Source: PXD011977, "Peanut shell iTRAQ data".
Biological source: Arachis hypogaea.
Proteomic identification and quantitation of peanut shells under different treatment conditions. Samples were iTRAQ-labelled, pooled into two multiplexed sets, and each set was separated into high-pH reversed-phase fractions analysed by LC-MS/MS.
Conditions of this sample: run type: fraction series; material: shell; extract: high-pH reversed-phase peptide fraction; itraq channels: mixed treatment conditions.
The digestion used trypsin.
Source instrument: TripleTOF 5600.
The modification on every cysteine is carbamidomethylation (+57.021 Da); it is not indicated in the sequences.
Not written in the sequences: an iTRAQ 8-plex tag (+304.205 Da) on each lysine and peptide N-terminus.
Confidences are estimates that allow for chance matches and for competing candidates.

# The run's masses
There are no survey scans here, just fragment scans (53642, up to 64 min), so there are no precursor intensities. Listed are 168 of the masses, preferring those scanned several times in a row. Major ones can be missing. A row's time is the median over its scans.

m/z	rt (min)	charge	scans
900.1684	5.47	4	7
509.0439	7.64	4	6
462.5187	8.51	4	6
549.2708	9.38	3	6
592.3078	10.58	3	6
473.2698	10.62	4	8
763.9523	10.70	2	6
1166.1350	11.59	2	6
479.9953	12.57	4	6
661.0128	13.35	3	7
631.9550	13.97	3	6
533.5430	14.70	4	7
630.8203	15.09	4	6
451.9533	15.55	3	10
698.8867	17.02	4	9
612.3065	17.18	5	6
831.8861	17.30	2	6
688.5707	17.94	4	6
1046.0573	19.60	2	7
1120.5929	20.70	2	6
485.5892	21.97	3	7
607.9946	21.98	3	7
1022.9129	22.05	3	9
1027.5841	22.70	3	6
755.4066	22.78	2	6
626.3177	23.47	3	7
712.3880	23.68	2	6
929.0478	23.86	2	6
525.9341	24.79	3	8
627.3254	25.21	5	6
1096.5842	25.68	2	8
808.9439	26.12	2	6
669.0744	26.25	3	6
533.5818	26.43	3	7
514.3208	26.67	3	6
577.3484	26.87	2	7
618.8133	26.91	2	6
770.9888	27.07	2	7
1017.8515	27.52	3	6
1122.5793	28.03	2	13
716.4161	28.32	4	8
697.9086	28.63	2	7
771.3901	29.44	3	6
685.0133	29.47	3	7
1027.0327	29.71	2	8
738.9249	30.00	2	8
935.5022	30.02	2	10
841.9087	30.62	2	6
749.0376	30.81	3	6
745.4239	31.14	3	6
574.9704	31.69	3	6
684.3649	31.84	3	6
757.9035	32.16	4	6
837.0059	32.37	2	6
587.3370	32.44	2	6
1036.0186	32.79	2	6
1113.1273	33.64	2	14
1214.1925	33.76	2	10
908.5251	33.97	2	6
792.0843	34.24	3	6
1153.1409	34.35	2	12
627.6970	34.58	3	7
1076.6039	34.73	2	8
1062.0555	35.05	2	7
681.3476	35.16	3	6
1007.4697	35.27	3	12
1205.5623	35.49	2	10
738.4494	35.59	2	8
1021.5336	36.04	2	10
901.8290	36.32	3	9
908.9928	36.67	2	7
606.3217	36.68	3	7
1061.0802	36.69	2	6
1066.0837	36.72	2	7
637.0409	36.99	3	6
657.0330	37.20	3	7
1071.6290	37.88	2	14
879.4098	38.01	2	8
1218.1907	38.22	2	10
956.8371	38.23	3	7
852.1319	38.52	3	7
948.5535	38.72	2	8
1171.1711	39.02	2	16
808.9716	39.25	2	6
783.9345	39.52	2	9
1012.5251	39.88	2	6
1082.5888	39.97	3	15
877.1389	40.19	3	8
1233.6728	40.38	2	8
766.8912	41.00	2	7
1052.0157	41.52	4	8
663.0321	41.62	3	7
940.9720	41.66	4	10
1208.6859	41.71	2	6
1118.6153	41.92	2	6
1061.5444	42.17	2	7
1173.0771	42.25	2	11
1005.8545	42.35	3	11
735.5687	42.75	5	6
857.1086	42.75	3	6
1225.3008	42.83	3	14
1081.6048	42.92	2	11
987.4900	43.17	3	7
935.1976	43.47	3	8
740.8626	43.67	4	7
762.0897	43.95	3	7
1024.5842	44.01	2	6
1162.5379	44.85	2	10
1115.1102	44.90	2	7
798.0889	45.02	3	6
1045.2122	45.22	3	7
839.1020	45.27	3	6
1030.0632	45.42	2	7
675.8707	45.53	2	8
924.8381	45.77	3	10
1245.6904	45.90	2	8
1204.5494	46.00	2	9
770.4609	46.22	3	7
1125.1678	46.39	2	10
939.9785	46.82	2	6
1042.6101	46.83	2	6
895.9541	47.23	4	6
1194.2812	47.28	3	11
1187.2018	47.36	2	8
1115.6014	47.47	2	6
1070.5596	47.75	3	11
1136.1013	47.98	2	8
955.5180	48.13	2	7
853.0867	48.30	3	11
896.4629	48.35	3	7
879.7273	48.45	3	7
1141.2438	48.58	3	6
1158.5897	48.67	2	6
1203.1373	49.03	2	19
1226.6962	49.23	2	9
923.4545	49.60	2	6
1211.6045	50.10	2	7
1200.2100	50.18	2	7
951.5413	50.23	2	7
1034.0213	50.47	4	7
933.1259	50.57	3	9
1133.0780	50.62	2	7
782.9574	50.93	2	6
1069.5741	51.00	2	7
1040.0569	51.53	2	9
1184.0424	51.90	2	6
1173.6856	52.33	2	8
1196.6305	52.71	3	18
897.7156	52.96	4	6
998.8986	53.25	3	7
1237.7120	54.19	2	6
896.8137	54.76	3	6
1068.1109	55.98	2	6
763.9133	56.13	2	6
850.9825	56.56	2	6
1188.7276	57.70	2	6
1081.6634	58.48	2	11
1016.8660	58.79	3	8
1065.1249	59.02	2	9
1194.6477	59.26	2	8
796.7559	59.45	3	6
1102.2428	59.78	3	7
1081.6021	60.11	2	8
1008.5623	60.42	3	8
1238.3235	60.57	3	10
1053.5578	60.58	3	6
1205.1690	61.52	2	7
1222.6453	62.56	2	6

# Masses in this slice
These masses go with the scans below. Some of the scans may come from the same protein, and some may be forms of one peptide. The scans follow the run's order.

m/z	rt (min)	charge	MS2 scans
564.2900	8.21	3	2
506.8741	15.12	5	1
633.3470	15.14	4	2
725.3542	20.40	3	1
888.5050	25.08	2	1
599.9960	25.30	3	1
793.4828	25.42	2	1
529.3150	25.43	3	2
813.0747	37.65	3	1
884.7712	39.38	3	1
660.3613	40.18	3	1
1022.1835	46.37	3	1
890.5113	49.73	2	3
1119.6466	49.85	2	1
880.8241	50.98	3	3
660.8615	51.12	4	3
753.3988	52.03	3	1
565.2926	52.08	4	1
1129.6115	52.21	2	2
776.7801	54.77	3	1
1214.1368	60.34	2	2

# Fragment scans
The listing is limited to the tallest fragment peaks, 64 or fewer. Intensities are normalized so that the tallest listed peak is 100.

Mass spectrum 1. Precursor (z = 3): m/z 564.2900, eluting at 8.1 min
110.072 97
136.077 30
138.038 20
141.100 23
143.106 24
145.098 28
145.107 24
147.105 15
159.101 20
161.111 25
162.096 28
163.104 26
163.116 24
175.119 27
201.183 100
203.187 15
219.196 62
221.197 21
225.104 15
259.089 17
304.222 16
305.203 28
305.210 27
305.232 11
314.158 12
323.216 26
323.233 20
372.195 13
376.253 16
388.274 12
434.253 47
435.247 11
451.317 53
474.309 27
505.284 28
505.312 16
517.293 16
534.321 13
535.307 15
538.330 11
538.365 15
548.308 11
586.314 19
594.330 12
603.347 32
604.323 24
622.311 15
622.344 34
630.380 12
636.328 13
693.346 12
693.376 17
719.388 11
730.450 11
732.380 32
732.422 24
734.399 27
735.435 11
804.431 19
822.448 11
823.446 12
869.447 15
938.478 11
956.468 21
Peak labels: y1 175.119 | y4 474.309 | y5 603.347 | y6 732.380 | y7 869.447 | y8 956.468 | b1 434.253 | b2 535.307 | b3 622.344 | b5 822.448 | y5-NH3 586.314 | y8-H2O 938.478 | b2-H2O 517.293 | b3-H2O 604.323 | b5-H2O 804.431 | a3 594.330 | imm(H) 110.072
Peptide matches: {"ETSISHEELVSR": "99%"}

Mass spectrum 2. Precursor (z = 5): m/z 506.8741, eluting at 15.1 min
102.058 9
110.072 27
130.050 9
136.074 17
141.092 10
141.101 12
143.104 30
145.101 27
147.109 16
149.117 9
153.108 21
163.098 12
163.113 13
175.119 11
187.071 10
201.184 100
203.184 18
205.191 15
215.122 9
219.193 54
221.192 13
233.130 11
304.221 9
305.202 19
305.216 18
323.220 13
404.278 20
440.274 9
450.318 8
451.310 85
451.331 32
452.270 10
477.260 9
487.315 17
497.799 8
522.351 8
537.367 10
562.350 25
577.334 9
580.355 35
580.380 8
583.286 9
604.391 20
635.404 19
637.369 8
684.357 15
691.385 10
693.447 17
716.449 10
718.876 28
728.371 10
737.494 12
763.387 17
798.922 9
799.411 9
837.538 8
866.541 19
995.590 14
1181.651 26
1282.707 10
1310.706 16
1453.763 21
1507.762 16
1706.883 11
Peak labels: y1 451.310 | y2 580.355 | y3 693.447 | b1 737.494 | b2 866.541 | b3 995.590 | b5 1181.651 | b6 1310.706 | b7++ 684.357 | b9++ 763.387 | b10++ 798.922 | y2-H2O 562.350 | b8-H2O++ 718.876 | b9-H2O 1507.762 | b12-H2O 1706.883
Peptide matches: {"KEEGEEGSAAAGLLEK": "99%"}

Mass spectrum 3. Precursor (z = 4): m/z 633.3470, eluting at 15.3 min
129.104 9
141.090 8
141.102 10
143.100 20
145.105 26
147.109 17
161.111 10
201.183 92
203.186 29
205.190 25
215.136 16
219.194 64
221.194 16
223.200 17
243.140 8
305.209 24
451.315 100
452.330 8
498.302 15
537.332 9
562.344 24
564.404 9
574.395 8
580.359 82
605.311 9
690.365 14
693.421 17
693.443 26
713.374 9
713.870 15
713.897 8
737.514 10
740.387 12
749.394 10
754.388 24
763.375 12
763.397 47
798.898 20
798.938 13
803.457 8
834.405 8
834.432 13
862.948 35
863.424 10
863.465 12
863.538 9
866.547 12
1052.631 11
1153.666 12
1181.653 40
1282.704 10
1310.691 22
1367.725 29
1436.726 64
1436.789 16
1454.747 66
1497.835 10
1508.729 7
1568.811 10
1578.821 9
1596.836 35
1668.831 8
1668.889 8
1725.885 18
The same neutral mass as scan 2, at another charge and at about the same time. The peaks in common include that scan's b2, b5, b6, b9++, y1, y2 and y3.
Peak labels: y1 451.315 | y2 580.359 | y3 693.443 | y5 863.538 | b1 737.514 | b2 866.547 | b3++ 498.302 | b4 1052.631 | b5 1181.653 | b6 1310.691 | b7 1367.725 | b8 1454.747 | b9++ 763.397 | b10 1596.836 | b11++ 834.432 | b12++ 862.948 | y2-H2O 562.344 | b8-H2O 1436.726 | b9-H2O++ 754.388 | b10-H2O 1578.821 | a5 1153.666 | a6 1282.704 | intact tag 305.209
Peptide matches: {"KEEGEEGSAAAGLLEK": "99%"}

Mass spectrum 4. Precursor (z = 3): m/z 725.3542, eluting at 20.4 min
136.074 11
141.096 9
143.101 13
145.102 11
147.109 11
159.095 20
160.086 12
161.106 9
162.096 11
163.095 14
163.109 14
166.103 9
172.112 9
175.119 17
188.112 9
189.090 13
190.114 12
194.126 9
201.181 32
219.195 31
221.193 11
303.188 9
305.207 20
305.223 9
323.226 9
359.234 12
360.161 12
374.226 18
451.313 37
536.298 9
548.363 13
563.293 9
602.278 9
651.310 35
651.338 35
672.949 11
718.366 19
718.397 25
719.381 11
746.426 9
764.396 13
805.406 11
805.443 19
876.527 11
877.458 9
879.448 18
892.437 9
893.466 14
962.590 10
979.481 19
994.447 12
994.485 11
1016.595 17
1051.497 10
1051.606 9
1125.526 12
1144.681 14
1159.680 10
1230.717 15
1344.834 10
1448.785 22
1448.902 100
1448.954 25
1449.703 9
Peak labels: y1 175.119 | y3 359.234 | y6 718.397 | y7 805.406 | y8 892.437 | y9 979.481 | b3 536.298 | b4 651.338 | b5 764.396 | b6 879.448 | b7 994.447 | b8 1051.497
Peptide matches: {"SSGDIDDGGSSSSPFDIAR": "99%"}

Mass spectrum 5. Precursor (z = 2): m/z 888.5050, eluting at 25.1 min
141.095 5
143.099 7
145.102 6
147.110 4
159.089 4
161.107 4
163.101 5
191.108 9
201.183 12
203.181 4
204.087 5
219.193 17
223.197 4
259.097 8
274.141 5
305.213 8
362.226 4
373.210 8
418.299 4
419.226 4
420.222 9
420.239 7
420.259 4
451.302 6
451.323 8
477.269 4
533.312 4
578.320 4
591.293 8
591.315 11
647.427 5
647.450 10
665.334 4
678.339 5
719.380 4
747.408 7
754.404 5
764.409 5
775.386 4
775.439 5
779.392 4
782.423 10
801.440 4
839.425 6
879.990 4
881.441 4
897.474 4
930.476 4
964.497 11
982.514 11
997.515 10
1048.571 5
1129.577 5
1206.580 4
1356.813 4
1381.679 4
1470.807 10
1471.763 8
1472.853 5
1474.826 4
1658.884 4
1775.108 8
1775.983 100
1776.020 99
Peak labels: y1 451.323 | y3 647.450 | y10 1356.813 | b1 420.239 | b2 477.269 | b3 578.320 | b7 982.514 | b8 1129.577 | b5-H2O 764.409 | b7-H2O 964.497 | prec-NH3++ 879.990 | intact tag 305.213
Peptide matches: {"DGTGFVTFPVK": "90%"}

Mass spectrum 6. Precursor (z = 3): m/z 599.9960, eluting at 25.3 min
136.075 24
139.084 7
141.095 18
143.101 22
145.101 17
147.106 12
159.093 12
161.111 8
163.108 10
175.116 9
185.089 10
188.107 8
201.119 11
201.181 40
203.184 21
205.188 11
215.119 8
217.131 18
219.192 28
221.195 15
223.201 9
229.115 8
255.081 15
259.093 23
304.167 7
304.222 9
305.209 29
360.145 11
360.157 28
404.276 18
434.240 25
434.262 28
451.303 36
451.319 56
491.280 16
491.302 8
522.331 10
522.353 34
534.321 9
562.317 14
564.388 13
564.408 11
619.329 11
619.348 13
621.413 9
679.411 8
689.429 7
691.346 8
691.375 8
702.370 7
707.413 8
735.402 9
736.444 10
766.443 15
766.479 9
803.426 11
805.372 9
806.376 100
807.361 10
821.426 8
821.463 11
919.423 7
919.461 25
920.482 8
Peak labels: y1 451.319 | y2 564.408 | b1 434.262 | b2 562.317 | b3 691.346 | b4 806.376 | b5 919.461 | a2 534.321
Peptide matches: {"EQEDLLSDLK": "99%"}

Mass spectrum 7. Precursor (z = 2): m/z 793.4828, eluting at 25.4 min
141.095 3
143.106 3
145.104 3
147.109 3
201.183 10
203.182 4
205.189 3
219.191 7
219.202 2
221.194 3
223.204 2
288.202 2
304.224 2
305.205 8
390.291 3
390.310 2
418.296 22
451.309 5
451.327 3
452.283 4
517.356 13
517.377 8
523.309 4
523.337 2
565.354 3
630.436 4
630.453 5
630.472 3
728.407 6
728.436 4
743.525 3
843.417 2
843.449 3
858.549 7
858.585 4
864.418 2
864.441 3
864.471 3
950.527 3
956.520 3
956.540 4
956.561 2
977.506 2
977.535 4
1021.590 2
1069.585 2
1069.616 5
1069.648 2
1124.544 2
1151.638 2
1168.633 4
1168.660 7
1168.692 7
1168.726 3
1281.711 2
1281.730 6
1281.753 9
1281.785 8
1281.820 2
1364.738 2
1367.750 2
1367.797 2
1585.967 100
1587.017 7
Peak labels: y1 451.309 | y2 565.354 | y3 728.436 | y4 843.449 | y5 956.540 | y6 1069.616 | y7 1168.692 | b1 418.296 | b2 517.356 | b3 630.453 | b4 743.525 | b5 858.549 | prec 1585.967
Peptide matches: {"IVILDYNK": "99%"}

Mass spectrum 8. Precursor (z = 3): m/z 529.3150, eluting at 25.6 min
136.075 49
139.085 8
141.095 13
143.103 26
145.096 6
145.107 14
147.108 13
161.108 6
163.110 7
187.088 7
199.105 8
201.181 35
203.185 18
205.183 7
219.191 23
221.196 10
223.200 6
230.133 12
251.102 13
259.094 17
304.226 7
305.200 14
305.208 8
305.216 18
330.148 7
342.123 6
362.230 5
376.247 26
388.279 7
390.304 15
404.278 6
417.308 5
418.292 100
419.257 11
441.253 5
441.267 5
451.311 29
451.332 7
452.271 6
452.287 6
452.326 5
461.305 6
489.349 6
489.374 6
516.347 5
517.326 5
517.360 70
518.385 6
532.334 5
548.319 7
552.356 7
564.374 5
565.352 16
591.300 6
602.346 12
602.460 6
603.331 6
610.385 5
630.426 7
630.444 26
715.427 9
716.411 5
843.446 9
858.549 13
The same neutral mass as scan 7, at another charge and at about the same time. Shared peaks include that scan's b1, b2, b3, b5, y1, y2 and y4.
Peak labels: y1 451.311 | y2 565.352 | y4 843.446 | b1 418.292 | b2 517.360 | b3 630.444 | b5 858.549 | a1 390.304 | int. VILD 441.267 | imm(Y) 136.075 | intact tag 305.208
Peptide matches: {"IVILDYNK": "99%"}

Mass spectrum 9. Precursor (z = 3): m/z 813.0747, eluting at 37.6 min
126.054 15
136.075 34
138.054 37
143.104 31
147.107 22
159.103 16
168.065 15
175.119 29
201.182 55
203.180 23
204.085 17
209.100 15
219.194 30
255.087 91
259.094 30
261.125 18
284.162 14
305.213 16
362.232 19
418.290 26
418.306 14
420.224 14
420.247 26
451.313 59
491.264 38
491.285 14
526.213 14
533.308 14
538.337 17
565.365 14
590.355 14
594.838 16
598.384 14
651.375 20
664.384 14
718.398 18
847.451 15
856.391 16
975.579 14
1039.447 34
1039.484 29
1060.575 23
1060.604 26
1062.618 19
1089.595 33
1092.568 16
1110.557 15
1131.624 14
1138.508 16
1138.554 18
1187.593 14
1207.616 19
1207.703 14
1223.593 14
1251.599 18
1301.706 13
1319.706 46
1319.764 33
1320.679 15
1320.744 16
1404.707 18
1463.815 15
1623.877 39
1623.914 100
Peak labels: y1 175.119 | b1 420.247 | b2 491.285 | b3 590.355 | b4 718.398 | b5 847.451 | imm(Y) 136.075
Peptide matches: {"DAVQEVELGGLEDDDYLPR": "90%"}

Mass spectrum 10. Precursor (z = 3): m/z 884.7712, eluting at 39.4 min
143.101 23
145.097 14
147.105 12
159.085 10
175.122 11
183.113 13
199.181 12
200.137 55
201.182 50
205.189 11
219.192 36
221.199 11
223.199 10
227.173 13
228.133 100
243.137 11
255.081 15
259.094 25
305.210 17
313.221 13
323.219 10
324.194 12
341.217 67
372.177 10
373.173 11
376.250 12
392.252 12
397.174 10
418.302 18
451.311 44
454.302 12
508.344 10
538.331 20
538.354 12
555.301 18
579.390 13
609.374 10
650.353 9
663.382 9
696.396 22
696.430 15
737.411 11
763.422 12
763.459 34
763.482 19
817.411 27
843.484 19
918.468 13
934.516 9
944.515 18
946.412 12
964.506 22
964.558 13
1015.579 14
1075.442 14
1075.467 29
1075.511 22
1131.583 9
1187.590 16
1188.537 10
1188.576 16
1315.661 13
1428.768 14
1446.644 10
Peak labels: y1 451.311 | y2 508.344 | y5 763.459 | y14++ 918.468 | b1 392.252 | b2 555.301 | b4 817.411 | b7 1188.576 | b9 1446.644
Peptide matches: {"SYFDEELEELENSPSAGK": "90%"}

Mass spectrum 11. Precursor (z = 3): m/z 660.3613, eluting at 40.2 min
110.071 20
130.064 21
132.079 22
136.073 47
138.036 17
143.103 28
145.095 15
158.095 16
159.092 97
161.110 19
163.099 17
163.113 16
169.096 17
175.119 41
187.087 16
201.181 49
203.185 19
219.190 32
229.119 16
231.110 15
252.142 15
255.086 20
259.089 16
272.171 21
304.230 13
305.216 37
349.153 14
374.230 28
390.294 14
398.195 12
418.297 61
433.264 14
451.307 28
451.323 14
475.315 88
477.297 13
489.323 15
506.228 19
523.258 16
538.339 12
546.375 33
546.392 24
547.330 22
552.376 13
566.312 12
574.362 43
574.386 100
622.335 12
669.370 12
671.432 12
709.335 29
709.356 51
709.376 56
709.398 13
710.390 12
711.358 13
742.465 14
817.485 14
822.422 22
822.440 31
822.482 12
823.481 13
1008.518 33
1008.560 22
Peak labels: y1 175.119 | y4 523.258 | y5 622.335 | y6 709.356 | y7 822.440 | y8 1008.518 | b1 418.297 | b2 475.315 | b3 574.386 | b4 671.432 | b5 742.465 | y1-NH3 158.095 | y4-NH3 506.228 | a1 390.294 | a3 546.392 | int. PA 169.096 | imm(Y) 136.073 | imm(W) 159.092
Peptide matches: {"LGVPATQWISVYNAR": "99%"}

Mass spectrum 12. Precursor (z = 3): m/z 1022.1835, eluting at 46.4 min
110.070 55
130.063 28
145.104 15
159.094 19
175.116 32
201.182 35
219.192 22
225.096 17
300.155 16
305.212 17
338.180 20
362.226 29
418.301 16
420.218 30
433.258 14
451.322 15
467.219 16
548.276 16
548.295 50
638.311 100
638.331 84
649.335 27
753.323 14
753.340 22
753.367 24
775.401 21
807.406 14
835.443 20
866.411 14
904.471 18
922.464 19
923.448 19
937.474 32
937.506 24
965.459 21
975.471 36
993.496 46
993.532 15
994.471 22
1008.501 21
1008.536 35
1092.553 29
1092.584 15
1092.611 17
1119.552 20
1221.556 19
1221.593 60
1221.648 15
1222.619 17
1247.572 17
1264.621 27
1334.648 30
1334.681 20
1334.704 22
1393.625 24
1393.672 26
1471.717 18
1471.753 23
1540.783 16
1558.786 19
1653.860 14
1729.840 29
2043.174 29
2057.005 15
Peak labels: y1 175.116 | y4 420.218 | y6 638.331 | y7 753.340 | y9 937.474 | y10 1008.501 | y12 1264.621 | y13 1393.672 | b1 362.226 | b3 548.295 | b4 649.335 | b6 922.464 | b7 993.496 | b8 1092.553 | b9 1221.593 | b10 1334.681 | b11 1471.753 | b12 1558.786 | b16 2057.005 | y11-NH3 1119.552 | y12-NH3 1247.572 | b7-H2O 975.471 | b12-H2O 1540.783 | b13-H2O 1653.860 | int. HS 225.096 | int. AVE 300.155 | int. IHS 338.180 | int. EIHS 467.219 | imm(H) 110.070 | imm(W) 159.094 | intact tag 305.212
Peptide matches: {"GADTWSAVEIHSLEQQAAIDAFSGTR": "99%"}

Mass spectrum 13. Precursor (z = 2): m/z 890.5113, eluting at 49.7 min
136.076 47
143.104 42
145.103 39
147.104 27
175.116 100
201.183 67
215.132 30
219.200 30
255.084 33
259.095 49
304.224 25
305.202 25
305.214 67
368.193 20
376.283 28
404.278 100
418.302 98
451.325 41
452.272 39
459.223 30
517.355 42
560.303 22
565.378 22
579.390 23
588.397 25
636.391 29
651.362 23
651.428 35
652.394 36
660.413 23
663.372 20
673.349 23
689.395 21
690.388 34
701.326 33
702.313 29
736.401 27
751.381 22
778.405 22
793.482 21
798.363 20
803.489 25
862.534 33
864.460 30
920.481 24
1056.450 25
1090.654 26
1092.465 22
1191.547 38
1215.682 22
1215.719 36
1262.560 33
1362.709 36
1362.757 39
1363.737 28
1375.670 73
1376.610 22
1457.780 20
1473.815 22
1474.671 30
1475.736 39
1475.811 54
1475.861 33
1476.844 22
Peak labels: none made
Peptide matches: unassigned

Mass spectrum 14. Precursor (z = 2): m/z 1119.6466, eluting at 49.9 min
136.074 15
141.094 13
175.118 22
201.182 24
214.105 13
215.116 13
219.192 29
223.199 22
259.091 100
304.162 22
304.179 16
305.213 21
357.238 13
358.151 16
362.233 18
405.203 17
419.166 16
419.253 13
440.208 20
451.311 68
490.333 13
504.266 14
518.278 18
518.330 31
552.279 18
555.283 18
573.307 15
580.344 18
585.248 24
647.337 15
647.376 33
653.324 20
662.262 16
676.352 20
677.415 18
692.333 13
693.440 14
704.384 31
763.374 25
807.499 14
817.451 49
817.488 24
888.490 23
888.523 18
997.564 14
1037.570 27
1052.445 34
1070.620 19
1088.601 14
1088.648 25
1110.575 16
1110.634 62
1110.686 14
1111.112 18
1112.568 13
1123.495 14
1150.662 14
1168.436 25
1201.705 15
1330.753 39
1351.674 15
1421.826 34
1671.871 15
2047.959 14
Peak labels: y1 451.311 | y3 693.440 | y4 807.499 | y6 1037.570 | y7 1150.662 | y10 1421.826 | b1 362.233 | b2 419.253 | b3 518.330 | b4 647.376 | b5 704.384 | b6 817.488 | b7 888.523 | b10 1201.705 | b11 1330.753 | b9-H2O 1070.620 | a3 490.333 | prec-H2O++ 1110.634 | prec-NH3++ 1111.112 | intact tag 305.213
Peptide matches: {"GGVEGIASLLETNLEK": "99%"}

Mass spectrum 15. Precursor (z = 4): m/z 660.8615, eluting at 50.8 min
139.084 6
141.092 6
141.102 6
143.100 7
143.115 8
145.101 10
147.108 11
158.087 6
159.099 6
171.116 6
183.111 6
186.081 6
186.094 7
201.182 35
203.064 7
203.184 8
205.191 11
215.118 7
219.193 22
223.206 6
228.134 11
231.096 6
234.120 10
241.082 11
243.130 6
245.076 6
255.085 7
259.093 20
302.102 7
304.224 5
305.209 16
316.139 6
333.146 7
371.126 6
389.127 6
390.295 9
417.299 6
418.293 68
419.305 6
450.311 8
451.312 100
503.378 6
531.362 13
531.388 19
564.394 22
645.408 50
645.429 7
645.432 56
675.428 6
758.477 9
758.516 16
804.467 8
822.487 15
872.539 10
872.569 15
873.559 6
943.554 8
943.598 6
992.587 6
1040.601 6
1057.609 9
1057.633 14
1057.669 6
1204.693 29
Peak labels: y1 451.312 | y2 564.394 | y4 822.487 | y6 992.587 | b1 418.293 | b2 531.388 | b3 645.429 | b4 758.516 | b5 872.539 | b6 943.598 | b7 1057.633 | b8 1204.693 | y3-H2O 675.428 | y4-H2O 804.467 | b7-NH3 1040.601 | a1 390.295 | a2 503.378 | int. SD 203.064 | int. LN 228.134 | int. EE-CO 231.096 | int. EE-H2O 241.082 | int. DE 245.076 | int. EE 259.093 | int. SDEG 389.127 | intact tag 305.209
Peptide matches: {"LLNINANFISDEGIEELK": "99%"}

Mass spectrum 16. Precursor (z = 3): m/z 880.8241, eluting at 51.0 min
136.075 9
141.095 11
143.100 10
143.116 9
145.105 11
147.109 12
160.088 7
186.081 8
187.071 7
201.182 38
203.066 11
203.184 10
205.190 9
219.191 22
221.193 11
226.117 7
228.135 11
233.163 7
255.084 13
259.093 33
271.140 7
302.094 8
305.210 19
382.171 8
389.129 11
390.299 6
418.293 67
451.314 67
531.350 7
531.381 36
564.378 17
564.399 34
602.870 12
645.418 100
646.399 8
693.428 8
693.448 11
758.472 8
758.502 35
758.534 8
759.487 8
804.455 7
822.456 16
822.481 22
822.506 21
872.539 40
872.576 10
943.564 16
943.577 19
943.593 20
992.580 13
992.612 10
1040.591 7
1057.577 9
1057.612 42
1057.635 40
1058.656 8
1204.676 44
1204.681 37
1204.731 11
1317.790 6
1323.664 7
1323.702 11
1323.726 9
Same neutral mass as scan 15, in a different charge state and at about the same time. Shared peaks include that scan's b5, b6, b7, b8, y1, y2, y4 and y6.
Peak labels: y1 451.314 | y2 564.399 | y3 693.448 | y4 822.481 | y6 992.580 | y9 1323.702 | b1 418.293 | b2 531.381 | b3 645.418 | b4 758.502 | b5 872.539 | b6 943.593 | b7 1057.635 | b8 1204.681 | b9 1317.790 | y4-H2O 804.455 | b7-NH3 1040.591 | a1 390.299 | int. EG 187.071 | int. SD 203.066 | int. LN 228.135 | int. EE 259.093 | int. DEG 302.094 | int. SDEG 389.129 | intact tag 305.210
Peptide matches: {"LLNINANFISDEGIEELK": "99%"}

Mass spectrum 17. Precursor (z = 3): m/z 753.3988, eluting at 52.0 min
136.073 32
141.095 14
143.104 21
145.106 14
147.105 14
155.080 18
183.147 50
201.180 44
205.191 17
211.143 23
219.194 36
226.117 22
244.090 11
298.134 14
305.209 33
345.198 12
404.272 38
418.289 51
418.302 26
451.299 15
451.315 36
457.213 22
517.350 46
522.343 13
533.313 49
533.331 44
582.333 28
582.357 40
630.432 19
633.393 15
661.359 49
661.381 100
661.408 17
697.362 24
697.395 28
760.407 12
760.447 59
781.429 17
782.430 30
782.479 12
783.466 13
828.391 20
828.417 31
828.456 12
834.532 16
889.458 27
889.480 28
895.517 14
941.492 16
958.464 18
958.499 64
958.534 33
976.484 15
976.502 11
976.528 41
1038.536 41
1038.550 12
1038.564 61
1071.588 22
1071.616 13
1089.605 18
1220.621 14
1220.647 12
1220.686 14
Peak labels: y1 451.315 | y2 582.357 | y3 697.395 | y4 828.417 | y5 941.492 | y6 1038.564 | b1 418.302 | b2 533.331 | b3 661.381 | b4 760.447 | b5 889.480 | b6 976.528 | b7 1089.605 | b8 1220.647 | b6-H2O 958.499 | b7-H2O 1071.588 | a3 633.393 | int. PIMD 457.213
Peptide matches: {"IDQVESLMPIMDMK": "99%"}

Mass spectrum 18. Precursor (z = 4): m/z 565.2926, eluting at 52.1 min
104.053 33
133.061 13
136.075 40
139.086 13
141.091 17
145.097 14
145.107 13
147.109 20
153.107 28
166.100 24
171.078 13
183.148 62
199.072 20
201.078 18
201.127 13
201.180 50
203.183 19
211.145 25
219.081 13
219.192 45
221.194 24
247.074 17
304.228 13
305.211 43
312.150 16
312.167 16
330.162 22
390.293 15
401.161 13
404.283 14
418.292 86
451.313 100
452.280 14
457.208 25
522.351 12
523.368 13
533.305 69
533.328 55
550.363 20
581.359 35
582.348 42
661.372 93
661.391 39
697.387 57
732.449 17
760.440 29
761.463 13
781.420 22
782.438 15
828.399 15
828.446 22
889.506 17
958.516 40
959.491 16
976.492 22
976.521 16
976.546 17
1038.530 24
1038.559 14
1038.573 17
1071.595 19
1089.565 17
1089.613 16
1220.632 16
Same neutral mass as scan 17, at another charge and at about the same time. Shared peaks include scan 17's b4, b6, b7, b8, y1, y2, y3 and y6.
Peak labels: y1 451.313 | y2 582.348 | y3 697.387 | y6 1038.559 | b1 418.292 | b2 533.328 | b3 661.391 | b4 760.440 | b5 889.506 | b6 976.521 | b7 1089.613 | b8 1220.632 | b6-H2O 958.516 | b6-NH3 959.491 | b7-H2O 1071.595 | a4 732.449 | int. PIMD 457.208 | imm(M) 104.053 | intact tag 305.211
Peptide matches: {"IDQVESLMPIMDMK": "99%"}

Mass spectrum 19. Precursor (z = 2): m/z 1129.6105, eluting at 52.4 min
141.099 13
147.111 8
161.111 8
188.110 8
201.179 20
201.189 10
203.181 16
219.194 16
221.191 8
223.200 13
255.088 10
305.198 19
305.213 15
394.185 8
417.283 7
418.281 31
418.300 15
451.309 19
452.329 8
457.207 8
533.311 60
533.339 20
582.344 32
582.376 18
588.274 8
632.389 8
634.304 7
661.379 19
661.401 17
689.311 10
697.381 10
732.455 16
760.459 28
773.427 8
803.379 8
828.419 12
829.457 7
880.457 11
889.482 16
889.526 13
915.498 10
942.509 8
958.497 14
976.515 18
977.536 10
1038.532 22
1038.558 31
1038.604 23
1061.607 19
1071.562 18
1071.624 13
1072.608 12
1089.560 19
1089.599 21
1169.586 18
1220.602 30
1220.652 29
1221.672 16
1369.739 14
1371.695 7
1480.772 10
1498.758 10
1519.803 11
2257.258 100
Same neutral mass as scan 17, at another charge and at about the same time. Recurring here: scan 17's b6, b7, b8, y1, y2, y3, y4 and y6.
Peak labels: y1 451.309 | y2 582.344 | y3 697.381 | y4 828.419 | y6 1038.558 | y7 1169.586 | y9 1369.739 | y10 1498.758 | b1 418.300 | b2 533.311 | b3 661.379 | b4 760.459 | b5 889.482 | b6 976.515 | b7 1089.599 | b8 1220.652 | y10-H2O 1480.772 | b6-H2O 958.497 | a4 732.455 | a7 1061.607 | int. PIMD 457.207 | intact tag 305.213
Peptide matches: {"IDQVESLMPIMDMK": "99%"}

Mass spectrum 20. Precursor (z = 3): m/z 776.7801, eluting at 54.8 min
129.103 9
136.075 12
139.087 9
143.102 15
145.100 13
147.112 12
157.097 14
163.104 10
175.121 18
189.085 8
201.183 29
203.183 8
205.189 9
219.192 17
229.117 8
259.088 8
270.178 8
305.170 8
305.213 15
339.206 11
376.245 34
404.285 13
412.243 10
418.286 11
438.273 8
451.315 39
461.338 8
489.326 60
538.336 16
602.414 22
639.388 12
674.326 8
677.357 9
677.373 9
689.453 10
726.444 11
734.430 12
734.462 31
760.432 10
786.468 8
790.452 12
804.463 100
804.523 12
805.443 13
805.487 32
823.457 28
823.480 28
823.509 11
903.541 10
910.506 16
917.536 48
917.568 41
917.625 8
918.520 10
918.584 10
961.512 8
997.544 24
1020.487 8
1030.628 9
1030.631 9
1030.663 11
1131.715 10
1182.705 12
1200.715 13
Peak labels: y1 451.315 | y2 538.336 | y3 639.388 | y4 726.444 | y5 823.480 | y5++ 412.243 | y6 910.506 | y7 997.544 | b1 376.245 | b2 489.326 | b3 602.414 | b4 689.453 | b5 804.463 | b6 917.568 | b7 1030.631 | b8 1131.715 | y5-H2O 805.487 | b5-H2O 786.468 | b9-H2O 1200.715 | a2 461.338 | int. TS 189.085 | int. DL 229.117 | intact tag 305.213
Peptide matches: {"AIISDLITSLSSPSTSK": "99%"}

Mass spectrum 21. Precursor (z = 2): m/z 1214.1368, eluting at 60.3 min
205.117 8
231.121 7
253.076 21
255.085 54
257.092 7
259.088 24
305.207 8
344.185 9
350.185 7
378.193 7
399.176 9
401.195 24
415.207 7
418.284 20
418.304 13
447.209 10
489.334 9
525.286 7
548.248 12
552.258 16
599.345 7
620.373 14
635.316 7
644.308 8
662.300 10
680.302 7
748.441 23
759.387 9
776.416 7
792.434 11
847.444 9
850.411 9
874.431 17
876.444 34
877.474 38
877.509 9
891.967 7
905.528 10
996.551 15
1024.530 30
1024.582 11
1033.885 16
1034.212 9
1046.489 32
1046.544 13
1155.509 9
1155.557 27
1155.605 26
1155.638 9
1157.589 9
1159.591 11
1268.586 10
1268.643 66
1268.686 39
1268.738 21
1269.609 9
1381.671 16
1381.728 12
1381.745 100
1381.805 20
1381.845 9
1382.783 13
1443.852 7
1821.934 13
Peak labels: none made
Peptide matches: unassigned

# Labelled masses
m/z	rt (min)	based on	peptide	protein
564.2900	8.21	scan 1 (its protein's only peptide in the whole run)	ETSISHEELVSR	Ubiquitin thioesterase (A0A445BB38) (rests on one peptide)
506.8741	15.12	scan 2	KEEGEEGSAAAGLLEK	RanBD1 domain-containing protein (A0A444XUA6)
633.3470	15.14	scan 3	KEEGEEGSAAAGLLEK	RanBD1 domain-containing protein (A0A444XUA6)
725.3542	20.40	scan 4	SSGDIDDGGSSSSPFDIAR	Calcium-transporting ATPase (A0A445ENU4)
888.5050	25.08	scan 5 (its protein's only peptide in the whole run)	DGTGFVTFPVK	DNA-directed RNA polymerase subunit (A0A445DM75) (rests on one peptide)
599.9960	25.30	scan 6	EQEDLLSDLK	GrpE protein homolog (A0A445C3C5)
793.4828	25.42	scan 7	IVILDYNK	Splicing factor 3B subunit (A0A445BDU9)
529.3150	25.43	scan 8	IVILDYNK	Splicing factor 3B subunit (A0A445BDU9)
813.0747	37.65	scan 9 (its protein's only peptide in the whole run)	DAVQEVELGGLEDDDYLPR	mRNA decay factor PAT1 domain-containing protein (A0A444Y241) (rests on one peptide)
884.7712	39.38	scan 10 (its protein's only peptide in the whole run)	SYFDEELEELENSPSAGK	Uncharacterized protein (A0A444Z0I3) (rests on one peptide)
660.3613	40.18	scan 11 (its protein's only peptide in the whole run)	LGVPATQWISVYNAR	non-specific serine/threonine protein kinase (A0A444XTW6) (rests on one peptide)
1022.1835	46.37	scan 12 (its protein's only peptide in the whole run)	GADTWSAVEIHSLEQQAAIDAFSGTR	MHD domain-containing protein (A0A445AV21) (rests on one peptide)
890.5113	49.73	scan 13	unlabelled	-
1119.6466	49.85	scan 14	GGVEGIASLLETNLEK	Calcium-transporting ATPase (A0A445ENU4)
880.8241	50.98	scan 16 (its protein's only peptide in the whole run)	LLNINANFISDEGIEELK	WPP domain-containing protein (A0A445AG80) (rests on one peptide)
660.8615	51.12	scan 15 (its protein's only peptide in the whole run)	LLNINANFISDEGIEELK	WPP domain-containing protein (A0A445AG80) (rests on one peptide)
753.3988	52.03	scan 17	IDQVESLMPIMDMK	Splicing factor 3B subunit (A0A445BDU9)
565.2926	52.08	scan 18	IDQVESLMPIMDMK	Splicing factor 3B subunit (A0A445BDU9)
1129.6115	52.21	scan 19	IDQVESLMPIMDMK	Splicing factor 3B subunit (A0A445BDU9)
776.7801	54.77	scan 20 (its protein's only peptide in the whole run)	AIISDLITSLSSPSTSK	Protein EXORDIUM (A0A444Y952) (rests on one peptide)
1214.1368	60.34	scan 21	unlabelled	-

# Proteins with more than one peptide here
- Scans 4 and 14: 2 peptides of Calcium-transporting ATPase (Ahy_A01g001583, A0A445ENU4). These scans cover residues 42-60 and 164-179 of its 1155 residues.
- Scans 7, 8, 17, 18 and 19: 2 peptides of Splicing factor 3B subunit (Ahy_A09g041801, A0A445BDU9). These scans cover residues 86-93 and 396-409 of its 1214 residues.